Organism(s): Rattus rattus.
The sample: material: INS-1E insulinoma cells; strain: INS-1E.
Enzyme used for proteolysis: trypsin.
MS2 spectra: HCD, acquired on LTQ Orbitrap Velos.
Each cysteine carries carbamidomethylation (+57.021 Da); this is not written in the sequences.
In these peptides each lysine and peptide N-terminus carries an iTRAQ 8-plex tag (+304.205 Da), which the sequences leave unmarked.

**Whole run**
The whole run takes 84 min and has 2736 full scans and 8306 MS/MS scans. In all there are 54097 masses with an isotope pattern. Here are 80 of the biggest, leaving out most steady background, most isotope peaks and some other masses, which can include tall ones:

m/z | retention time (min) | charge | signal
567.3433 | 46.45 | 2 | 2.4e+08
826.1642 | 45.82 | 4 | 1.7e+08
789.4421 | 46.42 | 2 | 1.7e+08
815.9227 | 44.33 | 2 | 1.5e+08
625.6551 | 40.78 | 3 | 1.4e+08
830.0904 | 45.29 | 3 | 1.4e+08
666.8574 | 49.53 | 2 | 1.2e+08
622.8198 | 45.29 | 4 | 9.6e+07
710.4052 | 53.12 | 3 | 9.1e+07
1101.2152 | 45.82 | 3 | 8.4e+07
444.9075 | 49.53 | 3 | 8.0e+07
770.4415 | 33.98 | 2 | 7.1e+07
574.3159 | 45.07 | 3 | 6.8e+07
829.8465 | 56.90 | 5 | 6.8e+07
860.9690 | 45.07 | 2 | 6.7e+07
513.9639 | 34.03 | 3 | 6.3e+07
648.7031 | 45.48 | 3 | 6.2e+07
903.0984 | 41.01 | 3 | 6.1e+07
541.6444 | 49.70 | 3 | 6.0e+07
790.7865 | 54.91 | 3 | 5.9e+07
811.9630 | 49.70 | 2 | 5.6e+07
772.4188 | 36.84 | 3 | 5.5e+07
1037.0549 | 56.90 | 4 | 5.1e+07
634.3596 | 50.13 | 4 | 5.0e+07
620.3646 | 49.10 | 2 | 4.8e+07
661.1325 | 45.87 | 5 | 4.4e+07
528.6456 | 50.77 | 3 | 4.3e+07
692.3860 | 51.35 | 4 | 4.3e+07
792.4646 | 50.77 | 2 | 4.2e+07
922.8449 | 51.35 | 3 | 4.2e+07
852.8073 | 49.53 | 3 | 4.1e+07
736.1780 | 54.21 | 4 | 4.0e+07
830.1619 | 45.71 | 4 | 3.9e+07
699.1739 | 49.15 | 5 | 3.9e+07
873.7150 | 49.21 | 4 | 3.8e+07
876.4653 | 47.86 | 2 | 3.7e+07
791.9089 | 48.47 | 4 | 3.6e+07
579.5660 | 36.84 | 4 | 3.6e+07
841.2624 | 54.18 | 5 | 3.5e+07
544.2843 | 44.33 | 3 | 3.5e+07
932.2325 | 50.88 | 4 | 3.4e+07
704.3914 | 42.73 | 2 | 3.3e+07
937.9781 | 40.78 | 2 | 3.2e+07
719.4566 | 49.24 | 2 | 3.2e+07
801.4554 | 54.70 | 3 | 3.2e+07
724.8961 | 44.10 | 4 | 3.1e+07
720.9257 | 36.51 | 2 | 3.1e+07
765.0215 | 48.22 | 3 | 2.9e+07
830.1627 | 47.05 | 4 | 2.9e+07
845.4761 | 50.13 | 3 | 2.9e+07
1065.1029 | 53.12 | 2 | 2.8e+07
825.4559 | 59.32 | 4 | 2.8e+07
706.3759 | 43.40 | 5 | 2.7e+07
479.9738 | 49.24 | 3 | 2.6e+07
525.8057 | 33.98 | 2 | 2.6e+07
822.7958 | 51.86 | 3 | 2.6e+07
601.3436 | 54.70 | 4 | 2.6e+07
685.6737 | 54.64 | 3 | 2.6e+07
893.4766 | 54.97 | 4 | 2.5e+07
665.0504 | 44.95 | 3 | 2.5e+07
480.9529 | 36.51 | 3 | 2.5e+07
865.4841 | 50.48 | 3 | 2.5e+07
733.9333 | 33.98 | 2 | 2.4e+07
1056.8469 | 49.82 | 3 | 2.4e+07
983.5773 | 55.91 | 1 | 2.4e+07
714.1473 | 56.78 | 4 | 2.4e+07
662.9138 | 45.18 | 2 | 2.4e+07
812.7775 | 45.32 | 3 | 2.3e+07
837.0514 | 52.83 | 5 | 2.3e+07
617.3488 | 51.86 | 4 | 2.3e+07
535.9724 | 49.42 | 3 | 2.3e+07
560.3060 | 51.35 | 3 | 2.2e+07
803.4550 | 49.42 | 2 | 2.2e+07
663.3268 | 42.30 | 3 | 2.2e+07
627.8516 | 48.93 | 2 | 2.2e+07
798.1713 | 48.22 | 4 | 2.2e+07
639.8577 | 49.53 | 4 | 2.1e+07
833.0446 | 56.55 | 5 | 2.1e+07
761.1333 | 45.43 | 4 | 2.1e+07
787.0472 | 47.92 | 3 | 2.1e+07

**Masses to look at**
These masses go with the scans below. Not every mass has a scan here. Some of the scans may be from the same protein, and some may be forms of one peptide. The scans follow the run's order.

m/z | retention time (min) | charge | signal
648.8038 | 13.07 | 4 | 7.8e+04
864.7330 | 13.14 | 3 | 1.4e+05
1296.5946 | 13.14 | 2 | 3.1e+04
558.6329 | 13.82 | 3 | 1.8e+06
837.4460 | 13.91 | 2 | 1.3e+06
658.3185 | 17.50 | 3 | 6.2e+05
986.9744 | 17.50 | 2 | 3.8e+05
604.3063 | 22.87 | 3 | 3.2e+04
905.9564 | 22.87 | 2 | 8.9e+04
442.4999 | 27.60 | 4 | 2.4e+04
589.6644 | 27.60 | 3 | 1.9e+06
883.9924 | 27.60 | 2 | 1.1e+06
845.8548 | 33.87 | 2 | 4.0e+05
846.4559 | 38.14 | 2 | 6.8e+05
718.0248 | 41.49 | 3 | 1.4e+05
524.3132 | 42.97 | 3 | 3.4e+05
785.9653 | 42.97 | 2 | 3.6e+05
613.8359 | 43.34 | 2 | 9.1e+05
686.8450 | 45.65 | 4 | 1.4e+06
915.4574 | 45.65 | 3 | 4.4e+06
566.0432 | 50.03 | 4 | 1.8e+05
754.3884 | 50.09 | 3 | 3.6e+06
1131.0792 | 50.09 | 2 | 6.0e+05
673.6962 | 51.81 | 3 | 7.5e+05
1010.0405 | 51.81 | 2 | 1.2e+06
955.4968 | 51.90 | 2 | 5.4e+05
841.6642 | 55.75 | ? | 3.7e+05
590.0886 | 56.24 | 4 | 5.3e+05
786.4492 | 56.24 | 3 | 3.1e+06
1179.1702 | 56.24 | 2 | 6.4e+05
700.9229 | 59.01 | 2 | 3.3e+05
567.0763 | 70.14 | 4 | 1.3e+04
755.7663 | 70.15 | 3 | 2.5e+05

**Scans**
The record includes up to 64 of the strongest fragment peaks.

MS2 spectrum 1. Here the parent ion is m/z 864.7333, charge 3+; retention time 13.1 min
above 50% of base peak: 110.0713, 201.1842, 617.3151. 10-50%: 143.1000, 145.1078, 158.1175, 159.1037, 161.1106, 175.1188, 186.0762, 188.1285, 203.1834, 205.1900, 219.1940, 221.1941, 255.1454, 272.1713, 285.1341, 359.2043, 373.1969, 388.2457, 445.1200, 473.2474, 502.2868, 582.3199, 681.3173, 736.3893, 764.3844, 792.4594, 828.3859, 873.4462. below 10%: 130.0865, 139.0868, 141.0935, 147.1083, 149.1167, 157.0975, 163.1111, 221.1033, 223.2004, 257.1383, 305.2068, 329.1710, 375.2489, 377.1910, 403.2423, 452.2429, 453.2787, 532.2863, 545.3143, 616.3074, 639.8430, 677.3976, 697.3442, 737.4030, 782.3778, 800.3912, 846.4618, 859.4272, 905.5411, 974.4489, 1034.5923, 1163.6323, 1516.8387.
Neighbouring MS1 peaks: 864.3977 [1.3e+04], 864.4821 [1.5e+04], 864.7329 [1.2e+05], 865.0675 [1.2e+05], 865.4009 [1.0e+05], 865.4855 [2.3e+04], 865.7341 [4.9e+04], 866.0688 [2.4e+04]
What it could be:
#1 M[Oxidation]NDFHM[Oxidation]SDDEEKNSPR 99%
Peaks accounted for:
110.0713 imm H
175.1188 y1
255.1454 y2-NH3
272.1713 y2
359.2043 y3
452.2429 b1
453.2787 y5++
473.2474 y4
502.2868 b2-CH4SO
582.3199 y7++
617.3151 b3-CH4SO
681.3173 b3
697.3442 y9++
764.3844 b4-CH4SO
800.3912 a4
828.3859 b4
905.5411 y5
1034.5923 y6
1163.6323 y7

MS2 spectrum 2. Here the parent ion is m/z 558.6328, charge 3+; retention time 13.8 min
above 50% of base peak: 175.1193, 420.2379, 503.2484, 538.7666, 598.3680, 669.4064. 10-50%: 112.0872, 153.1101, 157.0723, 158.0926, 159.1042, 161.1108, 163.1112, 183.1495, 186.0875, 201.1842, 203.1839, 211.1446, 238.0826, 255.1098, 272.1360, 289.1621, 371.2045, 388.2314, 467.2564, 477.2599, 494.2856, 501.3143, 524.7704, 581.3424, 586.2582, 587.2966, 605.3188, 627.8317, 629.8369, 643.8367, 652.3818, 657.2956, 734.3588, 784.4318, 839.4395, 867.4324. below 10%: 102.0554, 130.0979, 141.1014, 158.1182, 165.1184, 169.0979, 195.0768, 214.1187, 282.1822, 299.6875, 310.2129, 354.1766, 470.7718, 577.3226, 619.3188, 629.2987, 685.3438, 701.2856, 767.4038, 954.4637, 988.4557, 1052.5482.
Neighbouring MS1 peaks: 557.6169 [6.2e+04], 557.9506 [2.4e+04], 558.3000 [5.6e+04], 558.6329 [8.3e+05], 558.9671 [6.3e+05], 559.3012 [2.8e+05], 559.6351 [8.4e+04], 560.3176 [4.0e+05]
What it could be:
#1 DGQERDAPIVNR 99%
Peaks accounted for:
102.0554 imm E
112.0872 imm R-NH3
141.1014 internal AP-CO
158.0926 y1-NH3
169.0979 internal AP
175.1193 y1
183.1495 internal PI-CO
186.0875 internal GQ
211.1446 internal PI
214.1187 internal VN
272.1360 y2-NH3
282.1822 internal API
289.1621 y2
299.6875 y5++
310.2129 internal PIV
371.2045 y3-NH3
388.2314 y3
420.2379 b1
470.7718 y8++
477.2599 b2
501.3143 y4
503.2484 b6++
538.7666 b7++
577.3226 a3
581.3424 y5-NH3
587.2966 b8++
598.3680 y5
605.3188 b3
619.3188 y11-NH3++
627.8317 y11++
643.8367 b9++
652.3818 y6-NH3
669.4064 y6
734.3588 b4
767.4038 y7-NH3
784.4318 y7
988.4557 b6-NH3
1052.5482 y9-NH3

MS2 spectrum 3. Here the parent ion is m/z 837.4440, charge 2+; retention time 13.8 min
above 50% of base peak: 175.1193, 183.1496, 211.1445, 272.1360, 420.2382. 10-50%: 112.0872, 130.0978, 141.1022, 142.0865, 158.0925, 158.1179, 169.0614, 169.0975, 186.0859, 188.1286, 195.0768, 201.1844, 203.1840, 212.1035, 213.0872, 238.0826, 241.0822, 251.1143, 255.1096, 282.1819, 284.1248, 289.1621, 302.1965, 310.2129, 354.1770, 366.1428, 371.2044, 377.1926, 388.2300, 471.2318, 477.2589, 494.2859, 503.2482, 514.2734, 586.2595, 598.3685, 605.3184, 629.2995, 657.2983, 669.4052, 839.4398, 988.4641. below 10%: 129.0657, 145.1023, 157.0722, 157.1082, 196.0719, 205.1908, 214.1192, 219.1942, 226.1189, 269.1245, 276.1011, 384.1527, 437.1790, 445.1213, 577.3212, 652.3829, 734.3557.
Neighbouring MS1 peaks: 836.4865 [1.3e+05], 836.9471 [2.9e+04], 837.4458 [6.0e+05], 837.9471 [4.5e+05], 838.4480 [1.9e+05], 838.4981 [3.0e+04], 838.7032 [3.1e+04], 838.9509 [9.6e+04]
The same neutral mass as scan 2, at another charge and at about the same time. Shared peaks include scan 2's b3, b4, b6++, y1, y2, y3, y5 and y6.
What it could be:
#1 DGQERDAPIVNR 99%
Peaks accounted for:
112.0872 imm R-NH3
157.1082 y1-H2O
158.0925 y1-NH3
175.1193 y1
272.1360 y2-NH3
282.1819 internal API
284.1248 internal DAP
289.1621 y2
310.2129 internal PIV
371.2044 y3-NH3
388.2300 y3
420.2382 b1
471.2318 internal GQER
477.2589 b2
503.2482 b6++
577.3212 a3
598.3685 y5
605.3184 b3
652.3829 y6-NH3
669.4052 y6
734.3557 b4
988.4641 b6-NH3

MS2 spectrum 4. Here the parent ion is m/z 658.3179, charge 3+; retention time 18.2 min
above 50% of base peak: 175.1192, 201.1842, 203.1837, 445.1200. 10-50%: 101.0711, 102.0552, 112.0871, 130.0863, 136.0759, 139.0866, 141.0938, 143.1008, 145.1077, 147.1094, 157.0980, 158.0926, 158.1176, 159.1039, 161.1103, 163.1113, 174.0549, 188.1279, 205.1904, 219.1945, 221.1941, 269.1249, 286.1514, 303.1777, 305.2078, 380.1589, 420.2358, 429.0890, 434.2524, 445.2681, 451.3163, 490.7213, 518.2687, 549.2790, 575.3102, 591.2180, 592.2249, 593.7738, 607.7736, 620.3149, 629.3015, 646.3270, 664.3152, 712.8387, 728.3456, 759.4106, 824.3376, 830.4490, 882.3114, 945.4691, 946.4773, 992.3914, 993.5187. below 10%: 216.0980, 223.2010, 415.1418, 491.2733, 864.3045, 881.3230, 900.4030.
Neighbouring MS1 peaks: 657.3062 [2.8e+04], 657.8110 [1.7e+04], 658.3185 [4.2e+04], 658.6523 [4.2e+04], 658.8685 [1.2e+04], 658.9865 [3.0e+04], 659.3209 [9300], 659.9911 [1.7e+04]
What it could be:
#1 EDCDRYALQSQQR 99%
Peaks accounted for:
101.0711 imm Q
102.0552 imm E
112.0871 imm R-NH3
136.0759 imm Y
158.0926 y1-NH3
175.1192 y1
286.1514 y2-NH3
303.1777 y2
305.2078 intact tag
434.2524 b1
490.7213 b5++
518.2687 y4
549.2790 b2
575.3102 y9++
607.7736 b7++
629.3015 y5-NH3
646.3270 y5
664.3152 b8++
712.8387 y11++
728.3456 b9++
759.4106 y6
824.3376 b4
830.4490 y7
993.5187 y8

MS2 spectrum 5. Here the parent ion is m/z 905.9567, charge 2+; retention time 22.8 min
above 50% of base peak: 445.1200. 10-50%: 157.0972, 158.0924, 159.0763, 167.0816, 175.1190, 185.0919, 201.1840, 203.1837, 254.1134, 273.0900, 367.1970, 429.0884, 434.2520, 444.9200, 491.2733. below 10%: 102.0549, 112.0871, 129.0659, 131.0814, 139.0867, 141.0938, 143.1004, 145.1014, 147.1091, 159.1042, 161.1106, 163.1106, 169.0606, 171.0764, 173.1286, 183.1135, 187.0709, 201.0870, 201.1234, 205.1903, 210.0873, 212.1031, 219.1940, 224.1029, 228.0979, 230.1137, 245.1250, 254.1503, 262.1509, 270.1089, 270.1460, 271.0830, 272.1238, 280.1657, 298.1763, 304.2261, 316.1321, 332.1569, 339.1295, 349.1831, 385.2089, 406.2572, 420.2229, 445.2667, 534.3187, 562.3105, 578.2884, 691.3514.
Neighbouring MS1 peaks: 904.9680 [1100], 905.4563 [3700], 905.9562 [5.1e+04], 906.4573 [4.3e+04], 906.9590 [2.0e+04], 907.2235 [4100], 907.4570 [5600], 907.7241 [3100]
What it could be:
#1 EGAEGTSPSLSAASSR 99%
Peaks accounted for:
102.0549 imm E
112.0871 imm R-NH3
158.0924 y1-NH3
175.1190 y1
212.1031 internal SAA-H2O
230.1137 internal SAA
245.1250 y2-NH3
254.1134 internal SPS-H2O
262.1509 y2
272.1238 internal SPS
280.1657 internal PSL-H2O
298.1763 internal PSL
332.1569 y3-NH3
349.1831 y3
385.2089 internal SPSL
406.2572 a1
420.2229 y4
434.2520 b1
491.2733 b2
534.3187 a3
562.3105 b3
578.2884 y6
691.3514 b4

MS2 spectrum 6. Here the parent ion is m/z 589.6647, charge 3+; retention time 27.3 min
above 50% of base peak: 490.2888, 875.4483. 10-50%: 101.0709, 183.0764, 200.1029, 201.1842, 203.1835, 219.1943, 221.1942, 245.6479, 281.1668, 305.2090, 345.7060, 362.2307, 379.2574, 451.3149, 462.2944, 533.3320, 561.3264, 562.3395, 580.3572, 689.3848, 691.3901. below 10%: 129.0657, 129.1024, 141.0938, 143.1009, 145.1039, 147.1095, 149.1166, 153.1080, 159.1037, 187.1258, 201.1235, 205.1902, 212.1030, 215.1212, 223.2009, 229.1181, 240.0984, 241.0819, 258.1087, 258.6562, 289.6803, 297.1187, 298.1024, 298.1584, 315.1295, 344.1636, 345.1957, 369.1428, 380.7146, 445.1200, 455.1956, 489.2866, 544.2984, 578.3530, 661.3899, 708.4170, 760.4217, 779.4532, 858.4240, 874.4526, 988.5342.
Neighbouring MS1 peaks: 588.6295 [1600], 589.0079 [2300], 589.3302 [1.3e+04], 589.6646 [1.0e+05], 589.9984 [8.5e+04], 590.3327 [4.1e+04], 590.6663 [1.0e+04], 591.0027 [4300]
What it could be:
#1 GQAQADLAQEK 99%
Peaks accounted for:
101.0709 imm Q
200.1029 internal QA
201.1235 internal DL-CO
229.1181 internal DL
240.0984 internal QE-H2O
258.1087 internal QE
305.2090 intact tag
315.1295 internal QAD
345.7060 y3-H2O++
362.2307 b1
451.3149 y1
462.2944 a2
490.2888 b2
533.3320 a3
544.2984 b3-NH3
561.3264 b3
562.3395 y2-H2O
580.3572 y2
661.3899 a4
689.3848 b4
691.3901 y3-NH3
708.4170 y3
760.4217 b5
779.4532 y4
858.4240 b6-NH3
875.4483 b6
988.5342 b7

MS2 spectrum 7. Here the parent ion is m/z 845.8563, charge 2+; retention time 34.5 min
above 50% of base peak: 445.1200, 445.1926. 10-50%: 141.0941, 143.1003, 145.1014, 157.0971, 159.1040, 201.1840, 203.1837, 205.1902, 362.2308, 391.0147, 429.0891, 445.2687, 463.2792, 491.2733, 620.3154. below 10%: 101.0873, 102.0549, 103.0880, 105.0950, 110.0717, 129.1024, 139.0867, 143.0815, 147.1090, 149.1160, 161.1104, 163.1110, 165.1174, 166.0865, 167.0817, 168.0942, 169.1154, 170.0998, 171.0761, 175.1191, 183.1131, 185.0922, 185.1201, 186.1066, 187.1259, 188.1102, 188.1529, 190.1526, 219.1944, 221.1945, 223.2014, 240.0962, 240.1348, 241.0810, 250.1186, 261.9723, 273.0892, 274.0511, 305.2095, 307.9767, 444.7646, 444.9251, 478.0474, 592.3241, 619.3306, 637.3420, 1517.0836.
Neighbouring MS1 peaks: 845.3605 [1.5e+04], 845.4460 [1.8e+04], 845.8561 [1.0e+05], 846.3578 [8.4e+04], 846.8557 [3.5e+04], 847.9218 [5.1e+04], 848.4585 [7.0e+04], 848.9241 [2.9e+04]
What it could be: unidentified

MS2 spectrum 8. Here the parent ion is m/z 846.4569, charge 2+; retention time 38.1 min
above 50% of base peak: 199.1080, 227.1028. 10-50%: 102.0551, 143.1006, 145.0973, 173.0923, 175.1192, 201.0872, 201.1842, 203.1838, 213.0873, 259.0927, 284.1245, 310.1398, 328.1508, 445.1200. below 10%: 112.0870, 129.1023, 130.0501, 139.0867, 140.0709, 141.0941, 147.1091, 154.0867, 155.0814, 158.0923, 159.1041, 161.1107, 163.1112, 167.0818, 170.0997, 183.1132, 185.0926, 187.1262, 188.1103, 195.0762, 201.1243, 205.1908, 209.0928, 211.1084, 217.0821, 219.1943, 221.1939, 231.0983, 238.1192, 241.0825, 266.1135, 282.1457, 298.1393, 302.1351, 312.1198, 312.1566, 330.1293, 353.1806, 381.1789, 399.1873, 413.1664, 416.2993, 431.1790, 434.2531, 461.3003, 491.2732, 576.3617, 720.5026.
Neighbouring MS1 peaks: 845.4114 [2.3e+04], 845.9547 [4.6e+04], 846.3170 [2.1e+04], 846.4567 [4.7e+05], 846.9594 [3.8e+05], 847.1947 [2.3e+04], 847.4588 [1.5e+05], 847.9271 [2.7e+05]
What it could be: unassigned

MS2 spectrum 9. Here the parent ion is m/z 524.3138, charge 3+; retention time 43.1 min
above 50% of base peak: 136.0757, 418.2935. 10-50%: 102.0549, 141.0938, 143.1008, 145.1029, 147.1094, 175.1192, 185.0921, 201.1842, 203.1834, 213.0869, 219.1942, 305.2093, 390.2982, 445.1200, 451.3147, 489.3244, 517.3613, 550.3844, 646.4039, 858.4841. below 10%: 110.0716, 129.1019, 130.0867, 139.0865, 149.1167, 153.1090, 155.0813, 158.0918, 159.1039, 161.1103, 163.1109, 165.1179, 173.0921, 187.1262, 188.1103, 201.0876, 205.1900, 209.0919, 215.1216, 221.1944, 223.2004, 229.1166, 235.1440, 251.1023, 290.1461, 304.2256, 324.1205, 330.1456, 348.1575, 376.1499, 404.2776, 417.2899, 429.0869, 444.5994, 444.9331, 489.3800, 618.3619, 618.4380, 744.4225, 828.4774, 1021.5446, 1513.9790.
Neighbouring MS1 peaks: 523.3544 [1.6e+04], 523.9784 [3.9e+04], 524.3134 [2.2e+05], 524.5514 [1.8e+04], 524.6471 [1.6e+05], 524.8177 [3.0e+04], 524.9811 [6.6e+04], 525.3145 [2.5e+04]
What it could be:
#1 LVEPDYVK 95%
Peaks accounted for:
102.0549 imm E
136.0757 imm Y
185.0921 internal PD-CO
213.0869 internal PD
229.1166 internal VE
305.2093 intact tag
376.1499 internal PDY
390.2982 a1
418.2935 b1
451.3147 y1
517.3613 b2
550.3844 y2
646.4039 b3
828.4774 y4
858.4841 b5
1021.5446 b6

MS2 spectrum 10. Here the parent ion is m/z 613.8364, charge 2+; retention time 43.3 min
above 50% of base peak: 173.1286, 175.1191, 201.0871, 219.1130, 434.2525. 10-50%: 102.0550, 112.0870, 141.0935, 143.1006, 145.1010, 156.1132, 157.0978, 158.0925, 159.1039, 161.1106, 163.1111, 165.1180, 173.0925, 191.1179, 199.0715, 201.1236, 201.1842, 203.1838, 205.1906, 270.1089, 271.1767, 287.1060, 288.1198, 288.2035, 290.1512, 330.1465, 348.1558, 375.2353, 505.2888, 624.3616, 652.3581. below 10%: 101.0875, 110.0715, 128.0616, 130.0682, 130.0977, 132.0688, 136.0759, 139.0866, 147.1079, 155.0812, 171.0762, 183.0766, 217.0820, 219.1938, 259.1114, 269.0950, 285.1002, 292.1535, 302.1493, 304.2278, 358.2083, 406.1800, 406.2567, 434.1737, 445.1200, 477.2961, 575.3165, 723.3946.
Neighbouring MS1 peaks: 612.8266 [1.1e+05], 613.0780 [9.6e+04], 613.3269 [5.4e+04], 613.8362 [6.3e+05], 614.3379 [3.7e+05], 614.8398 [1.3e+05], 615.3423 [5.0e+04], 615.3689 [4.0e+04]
What it could be:
#1 EAFAESLR 99%
Peaks accounted for:
102.0550 imm E
112.0870 imm R-NH3
158.0925 y1-NH3
175.1191 y1
270.1089 internal AES-H2O
271.1767 y2-NH3
288.1198 internal AES
288.2035 y2
290.1512 internal AFA
330.1465 internal FAE-H2O
348.1558 internal FAE
358.2083 y3-NH3
375.2353 y3
406.2567 a1
434.2525 b1
477.2961 a2
505.2888 b2
575.3165 y5
624.3616 a3
652.3581 b3
723.3946 b4

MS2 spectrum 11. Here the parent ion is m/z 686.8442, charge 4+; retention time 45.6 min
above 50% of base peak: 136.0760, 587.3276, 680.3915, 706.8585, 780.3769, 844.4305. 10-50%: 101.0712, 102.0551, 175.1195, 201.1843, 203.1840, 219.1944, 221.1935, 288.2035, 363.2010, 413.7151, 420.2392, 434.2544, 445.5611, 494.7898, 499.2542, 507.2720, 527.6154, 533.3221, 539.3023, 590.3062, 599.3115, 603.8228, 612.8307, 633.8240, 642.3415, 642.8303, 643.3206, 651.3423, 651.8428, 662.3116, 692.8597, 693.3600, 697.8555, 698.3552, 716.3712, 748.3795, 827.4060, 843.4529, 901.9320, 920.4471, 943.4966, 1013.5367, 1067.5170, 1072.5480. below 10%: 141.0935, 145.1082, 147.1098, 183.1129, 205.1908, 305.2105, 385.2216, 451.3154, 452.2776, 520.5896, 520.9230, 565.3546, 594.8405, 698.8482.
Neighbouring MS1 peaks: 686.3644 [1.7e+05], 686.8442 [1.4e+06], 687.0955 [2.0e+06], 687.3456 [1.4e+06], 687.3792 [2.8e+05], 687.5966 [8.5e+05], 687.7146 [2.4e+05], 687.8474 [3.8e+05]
What it could be:
#1 EFRFEPSSQM[Oxidation]IEVQEGQNLR 99%
Peaks accounted for:
101.0712 imm Q
102.0551 imm E
175.1195 y1
288.2035 y2
305.2105 intact tag
385.2216 y3-NH3
413.7151 y7-H2O++
434.2544 b1
507.2720 b5++
587.3276 y5
590.3062 b7-H2O++
599.3115 b7++
633.8240 b8-H2O++
642.8303 b8++
697.8555 b9-H2O++
698.3552 y6-H2O
706.8585 b9++
716.3712 y6
780.3769 b10++
827.4060 y7-NH3
844.4305 y7
943.4966 y8
1013.5367 b5
1072.5480 y9

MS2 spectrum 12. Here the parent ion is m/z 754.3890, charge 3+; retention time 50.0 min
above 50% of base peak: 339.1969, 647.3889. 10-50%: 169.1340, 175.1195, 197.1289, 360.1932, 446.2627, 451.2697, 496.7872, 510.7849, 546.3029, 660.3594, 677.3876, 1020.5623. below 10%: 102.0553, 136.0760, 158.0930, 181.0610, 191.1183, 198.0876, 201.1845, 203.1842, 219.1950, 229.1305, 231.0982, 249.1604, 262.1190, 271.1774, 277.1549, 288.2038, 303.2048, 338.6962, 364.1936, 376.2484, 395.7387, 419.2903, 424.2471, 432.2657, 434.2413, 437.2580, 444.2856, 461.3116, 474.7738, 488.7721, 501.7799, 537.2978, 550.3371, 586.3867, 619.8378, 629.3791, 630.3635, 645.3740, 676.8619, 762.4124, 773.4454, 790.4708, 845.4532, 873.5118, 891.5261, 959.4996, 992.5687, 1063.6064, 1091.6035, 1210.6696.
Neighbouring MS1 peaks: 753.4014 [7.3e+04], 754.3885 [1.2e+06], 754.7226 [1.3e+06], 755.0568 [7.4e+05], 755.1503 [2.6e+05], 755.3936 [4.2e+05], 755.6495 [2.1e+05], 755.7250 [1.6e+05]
What it could be:
#1 RTDLTEAFNM[Oxidation]DPVYLR 99%
Peaks accounted for:
102.0553 imm E
136.0760 imm Y
158.0930 y1-NH3
169.1340 internal PV-CO
175.1195 y1
197.1289 internal PV
231.0982 internal TE
249.1604 internal YL-CO
262.1190 internal FN
271.1774 y2-NH3
277.1549 internal YL
288.2038 y2
339.1969 b3++
360.1932 internal PVY
395.7387 b4++
434.2413 y3-NH3
437.2580 b5-H2O++
446.2627 b5++
451.2697 y3
461.3116 b1
501.7799 b6-H2O++
510.7849 b6++
537.2978 b7-H2O++
546.3029 b7++
550.3371 y4
619.8378 b8++
630.3635 y5-NH3
647.3889 y5
660.3594 b3-NH3
676.8619 b9++
677.3876 b3
762.4124 y6
773.4454 b4-NH3
790.4708 b4
845.4532 y7-CH4SO
873.5118 b5-H2O
891.5261 b5
959.4996 y8-CH4SO
992.5687 a6
1020.5623 b6
1063.6064 a7
1091.6035 b7

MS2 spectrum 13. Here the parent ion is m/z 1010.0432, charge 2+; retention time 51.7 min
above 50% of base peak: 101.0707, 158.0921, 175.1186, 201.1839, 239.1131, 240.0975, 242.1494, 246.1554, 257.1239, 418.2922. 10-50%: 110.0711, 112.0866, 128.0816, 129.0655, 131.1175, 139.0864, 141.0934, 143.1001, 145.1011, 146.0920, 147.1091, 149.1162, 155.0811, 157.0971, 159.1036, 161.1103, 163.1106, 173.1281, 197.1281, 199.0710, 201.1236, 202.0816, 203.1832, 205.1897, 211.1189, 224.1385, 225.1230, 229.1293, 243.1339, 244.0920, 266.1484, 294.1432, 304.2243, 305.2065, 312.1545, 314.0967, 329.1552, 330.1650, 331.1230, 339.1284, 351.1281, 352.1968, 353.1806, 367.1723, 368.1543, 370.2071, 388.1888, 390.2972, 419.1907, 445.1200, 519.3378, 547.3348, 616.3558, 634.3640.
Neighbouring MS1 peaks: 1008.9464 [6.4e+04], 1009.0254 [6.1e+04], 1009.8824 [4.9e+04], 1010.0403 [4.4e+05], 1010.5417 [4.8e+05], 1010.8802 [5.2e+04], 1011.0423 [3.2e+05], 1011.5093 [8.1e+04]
What it could be:
#1 LESLQQQLQASNEAR 90%
Peaks accounted for:
101.0707 imm Q
112.0866 imm R-NH3
158.0921 y1-NH3
175.1186 y1
229.1293 y2-NH3
246.1554 y2
305.2065 intact tag
312.1545 internal ESL-H2O
330.1650 internal ESL
331.1230 internal SNE
370.2071 internal LQQ
388.1888 y7++
390.2972 a1
418.2922 b1
519.3378 a2
547.3348 b2
616.3558 b3-H2O
634.3640 b3

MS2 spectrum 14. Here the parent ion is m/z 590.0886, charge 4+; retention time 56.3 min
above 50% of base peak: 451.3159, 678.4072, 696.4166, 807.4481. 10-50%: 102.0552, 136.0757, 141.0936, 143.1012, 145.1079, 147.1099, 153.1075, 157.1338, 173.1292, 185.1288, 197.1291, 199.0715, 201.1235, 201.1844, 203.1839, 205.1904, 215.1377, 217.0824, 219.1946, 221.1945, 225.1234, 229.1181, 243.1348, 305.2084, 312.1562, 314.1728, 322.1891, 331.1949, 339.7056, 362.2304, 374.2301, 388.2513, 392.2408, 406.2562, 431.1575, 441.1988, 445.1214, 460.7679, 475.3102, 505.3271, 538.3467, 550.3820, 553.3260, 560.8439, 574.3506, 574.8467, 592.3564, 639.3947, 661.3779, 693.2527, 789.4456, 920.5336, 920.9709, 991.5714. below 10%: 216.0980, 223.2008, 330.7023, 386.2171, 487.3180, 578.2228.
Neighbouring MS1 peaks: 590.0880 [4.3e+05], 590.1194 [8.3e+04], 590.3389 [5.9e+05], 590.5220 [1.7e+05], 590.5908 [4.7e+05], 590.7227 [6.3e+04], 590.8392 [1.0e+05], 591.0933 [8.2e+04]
What it could be:
#1 SLSSQLALELDTVGTSK 99%
Peaks accounted for:
102.0552 imm E
305.2084 intact tag
314.1728 internal ALE
339.7056 y4-H2O++
392.2408 b1
451.3159 y1
487.3180 b2-H2O
505.3271 b2
538.3467 y2
574.3506 b3-H2O
592.3564 b3
639.3947 y3
661.3779 b4-H2O
678.4072 y4-H2O
696.4166 y4
789.4456 b5-H2O
807.4481 b5
920.5336 b6
991.5714 b7

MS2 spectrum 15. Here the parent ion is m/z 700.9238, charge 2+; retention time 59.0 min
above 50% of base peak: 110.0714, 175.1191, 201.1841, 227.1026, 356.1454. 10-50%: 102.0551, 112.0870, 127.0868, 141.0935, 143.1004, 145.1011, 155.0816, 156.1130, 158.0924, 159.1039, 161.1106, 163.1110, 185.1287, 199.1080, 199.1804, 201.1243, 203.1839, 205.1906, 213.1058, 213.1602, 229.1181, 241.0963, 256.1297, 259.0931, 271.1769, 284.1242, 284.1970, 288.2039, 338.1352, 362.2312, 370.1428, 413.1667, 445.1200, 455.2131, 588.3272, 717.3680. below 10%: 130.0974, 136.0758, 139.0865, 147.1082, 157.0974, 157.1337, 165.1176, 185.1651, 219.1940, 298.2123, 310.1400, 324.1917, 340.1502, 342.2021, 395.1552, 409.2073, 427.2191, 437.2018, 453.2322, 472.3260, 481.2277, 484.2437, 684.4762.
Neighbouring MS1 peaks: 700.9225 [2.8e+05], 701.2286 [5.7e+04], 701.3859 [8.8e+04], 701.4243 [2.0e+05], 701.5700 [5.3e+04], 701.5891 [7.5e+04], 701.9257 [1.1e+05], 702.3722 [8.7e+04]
What it could be:
#1 GPEEVLALIR 99%
Peaks accounted for:
102.0551 imm E
112.0870 imm R-NH3
158.0924 y1-NH3
175.1191 y1
271.1769 y2-NH3
288.2039 y2
362.2312 b1
472.3260 y4
588.3272 b3
684.4762 y6
717.3680 b4

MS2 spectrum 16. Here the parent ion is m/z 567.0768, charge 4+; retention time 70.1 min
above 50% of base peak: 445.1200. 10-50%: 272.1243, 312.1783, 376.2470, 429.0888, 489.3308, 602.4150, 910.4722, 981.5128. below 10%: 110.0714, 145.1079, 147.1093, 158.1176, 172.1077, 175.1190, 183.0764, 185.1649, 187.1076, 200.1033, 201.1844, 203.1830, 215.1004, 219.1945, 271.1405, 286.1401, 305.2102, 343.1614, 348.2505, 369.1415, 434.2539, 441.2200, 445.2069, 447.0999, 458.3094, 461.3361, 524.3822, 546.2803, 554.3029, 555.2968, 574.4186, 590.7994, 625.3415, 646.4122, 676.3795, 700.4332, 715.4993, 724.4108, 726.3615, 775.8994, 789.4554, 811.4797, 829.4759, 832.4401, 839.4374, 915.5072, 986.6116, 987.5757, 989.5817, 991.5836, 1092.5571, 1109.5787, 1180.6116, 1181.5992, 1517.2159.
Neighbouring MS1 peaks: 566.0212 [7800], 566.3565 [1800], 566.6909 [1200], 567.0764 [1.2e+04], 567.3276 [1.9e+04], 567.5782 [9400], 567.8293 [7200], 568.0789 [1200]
What it could be:
#1 ALLLVGDVAQAADVAIEHR 99%
Peaks accounted for:
110.0714 imm H
172.1077 internal AQ-CO
175.1190 y1
187.1076 internal DV-CO
200.1033 internal AQ
215.1004 internal DV
271.1405 internal AQA
272.1243 internal VGD
286.1401 internal DVA
305.2102 intact tag
312.1783 y2
343.1614 internal GDVA
348.2505 a1
376.2470 b1
441.2200 y3
461.3361 a2
489.3308 b2
546.2803 y10-H2O++
554.3029 y4
555.2968 y10++
574.4186 a3
590.7994 y11++
602.4150 b3
625.3415 y5
715.4993 b4
724.4108 y6
726.3615 y14++
775.8994 y15++
832.4401 y16++
839.4374 y7
910.4722 y8
981.5128 y9
986.6116 b7
1092.5571 y10-NH3
1109.5787 y10
1180.6116 y11
1181.5992 y11 isotope

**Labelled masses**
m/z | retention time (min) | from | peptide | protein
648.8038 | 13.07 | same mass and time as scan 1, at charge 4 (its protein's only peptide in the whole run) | M[Oxidation]NDFHM[Oxidation]SDDEEKNSPR | Map9 (rests on one peptide)
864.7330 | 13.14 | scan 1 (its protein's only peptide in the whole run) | M[Oxidation]NDFHM[Oxidation]SDDEEKNSPR | Map9 (rests on one peptide)
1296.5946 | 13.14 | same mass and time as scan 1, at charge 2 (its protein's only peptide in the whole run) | M[Oxidation]NDFHM[Oxidation]SDDEEKNSPR | Map9 (rests on one peptide)
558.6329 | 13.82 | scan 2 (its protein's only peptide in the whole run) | DGQERDAPIVNR | Fn1 (rests on one peptide)
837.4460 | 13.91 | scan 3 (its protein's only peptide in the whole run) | DGQERDAPIVNR | Fn1 (rests on one peptide)
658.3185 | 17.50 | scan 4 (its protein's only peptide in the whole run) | EDCDRYALQSQQR | Acaa2 (rests on one peptide)
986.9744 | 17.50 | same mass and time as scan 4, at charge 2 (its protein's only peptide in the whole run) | EDCDRYALQSQQR | Acaa2 (rests on one peptide)
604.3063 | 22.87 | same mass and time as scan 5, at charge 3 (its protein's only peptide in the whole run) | EGAEGTSPSLSAASSR | Afg2a (rests on one peptide)
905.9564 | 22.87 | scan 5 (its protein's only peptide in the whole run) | EGAEGTSPSLSAASSR | Afg2a (rests on one peptide)
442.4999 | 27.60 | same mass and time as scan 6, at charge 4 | GQAQADLAQEK | Numa1
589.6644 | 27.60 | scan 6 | GQAQADLAQEK | Numa1
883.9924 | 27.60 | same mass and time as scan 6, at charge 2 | GQAQADLAQEK | Numa1
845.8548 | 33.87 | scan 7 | unlabelled | -
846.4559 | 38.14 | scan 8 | unlabelled | -
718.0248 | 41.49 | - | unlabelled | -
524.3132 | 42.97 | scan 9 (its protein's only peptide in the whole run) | LVEPDYVK | Urb2 (rests on one peptide)
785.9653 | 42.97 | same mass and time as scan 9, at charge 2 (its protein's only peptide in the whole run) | LVEPDYVK | Urb2 (rests on one peptide)
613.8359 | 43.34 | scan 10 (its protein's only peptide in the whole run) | EAFAESLR | Kbtbd4 (rests on one peptide)
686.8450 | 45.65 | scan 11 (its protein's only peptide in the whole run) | EFRFEPSSQM[Oxidation]IEVQEGQNLR | Nomo1 (rests on one peptide)
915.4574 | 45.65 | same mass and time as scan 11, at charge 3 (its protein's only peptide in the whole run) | EFRFEPSSQM[Oxidation]IEVQEGQNLR | Nomo1 (rests on one peptide)
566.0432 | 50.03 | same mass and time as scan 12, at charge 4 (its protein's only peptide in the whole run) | RTDLTEAFNM[Oxidation]DPVYLR | Ddc (rests on one peptide)
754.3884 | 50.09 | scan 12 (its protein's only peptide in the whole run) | RTDLTEAFNM[Oxidation]DPVYLR | Ddc (rests on one peptide)
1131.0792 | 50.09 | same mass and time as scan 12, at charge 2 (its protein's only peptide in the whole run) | RTDLTEAFNM[Oxidation]DPVYLR | Ddc (rests on one peptide)
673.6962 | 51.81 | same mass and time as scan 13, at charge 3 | LESLQQQLQASNEAR | Numa1
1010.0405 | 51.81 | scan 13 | LESLQQQLQASNEAR | Numa1
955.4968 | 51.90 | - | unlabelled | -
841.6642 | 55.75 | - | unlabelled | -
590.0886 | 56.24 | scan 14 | SLSSQLALELDTVGTSK | Son
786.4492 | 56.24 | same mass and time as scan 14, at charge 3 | SLSSQLALELDTVGTSK | Son
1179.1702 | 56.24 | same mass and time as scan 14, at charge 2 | SLSSQLALELDTVGTSK | Son
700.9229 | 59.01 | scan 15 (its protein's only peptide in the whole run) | GPEEVLALIR | Haus5 (rests on one peptide)
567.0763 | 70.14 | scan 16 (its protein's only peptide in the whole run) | ALLLVGDVAQAADVAIEHR | Vps16 (rests on one peptide)
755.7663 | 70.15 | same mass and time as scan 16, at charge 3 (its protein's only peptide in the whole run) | ALLLVGDVAQAADVAIEHR | Vps16 (rests on one peptide)

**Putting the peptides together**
- Scans 6 and 13: 2 peptides of Nuclear mitotic apparatus protein 1 (Numa1, F1LW91, Rattus norvegicus). These scans cover residues 611-625 and 1001-1011 of its 2106 residues.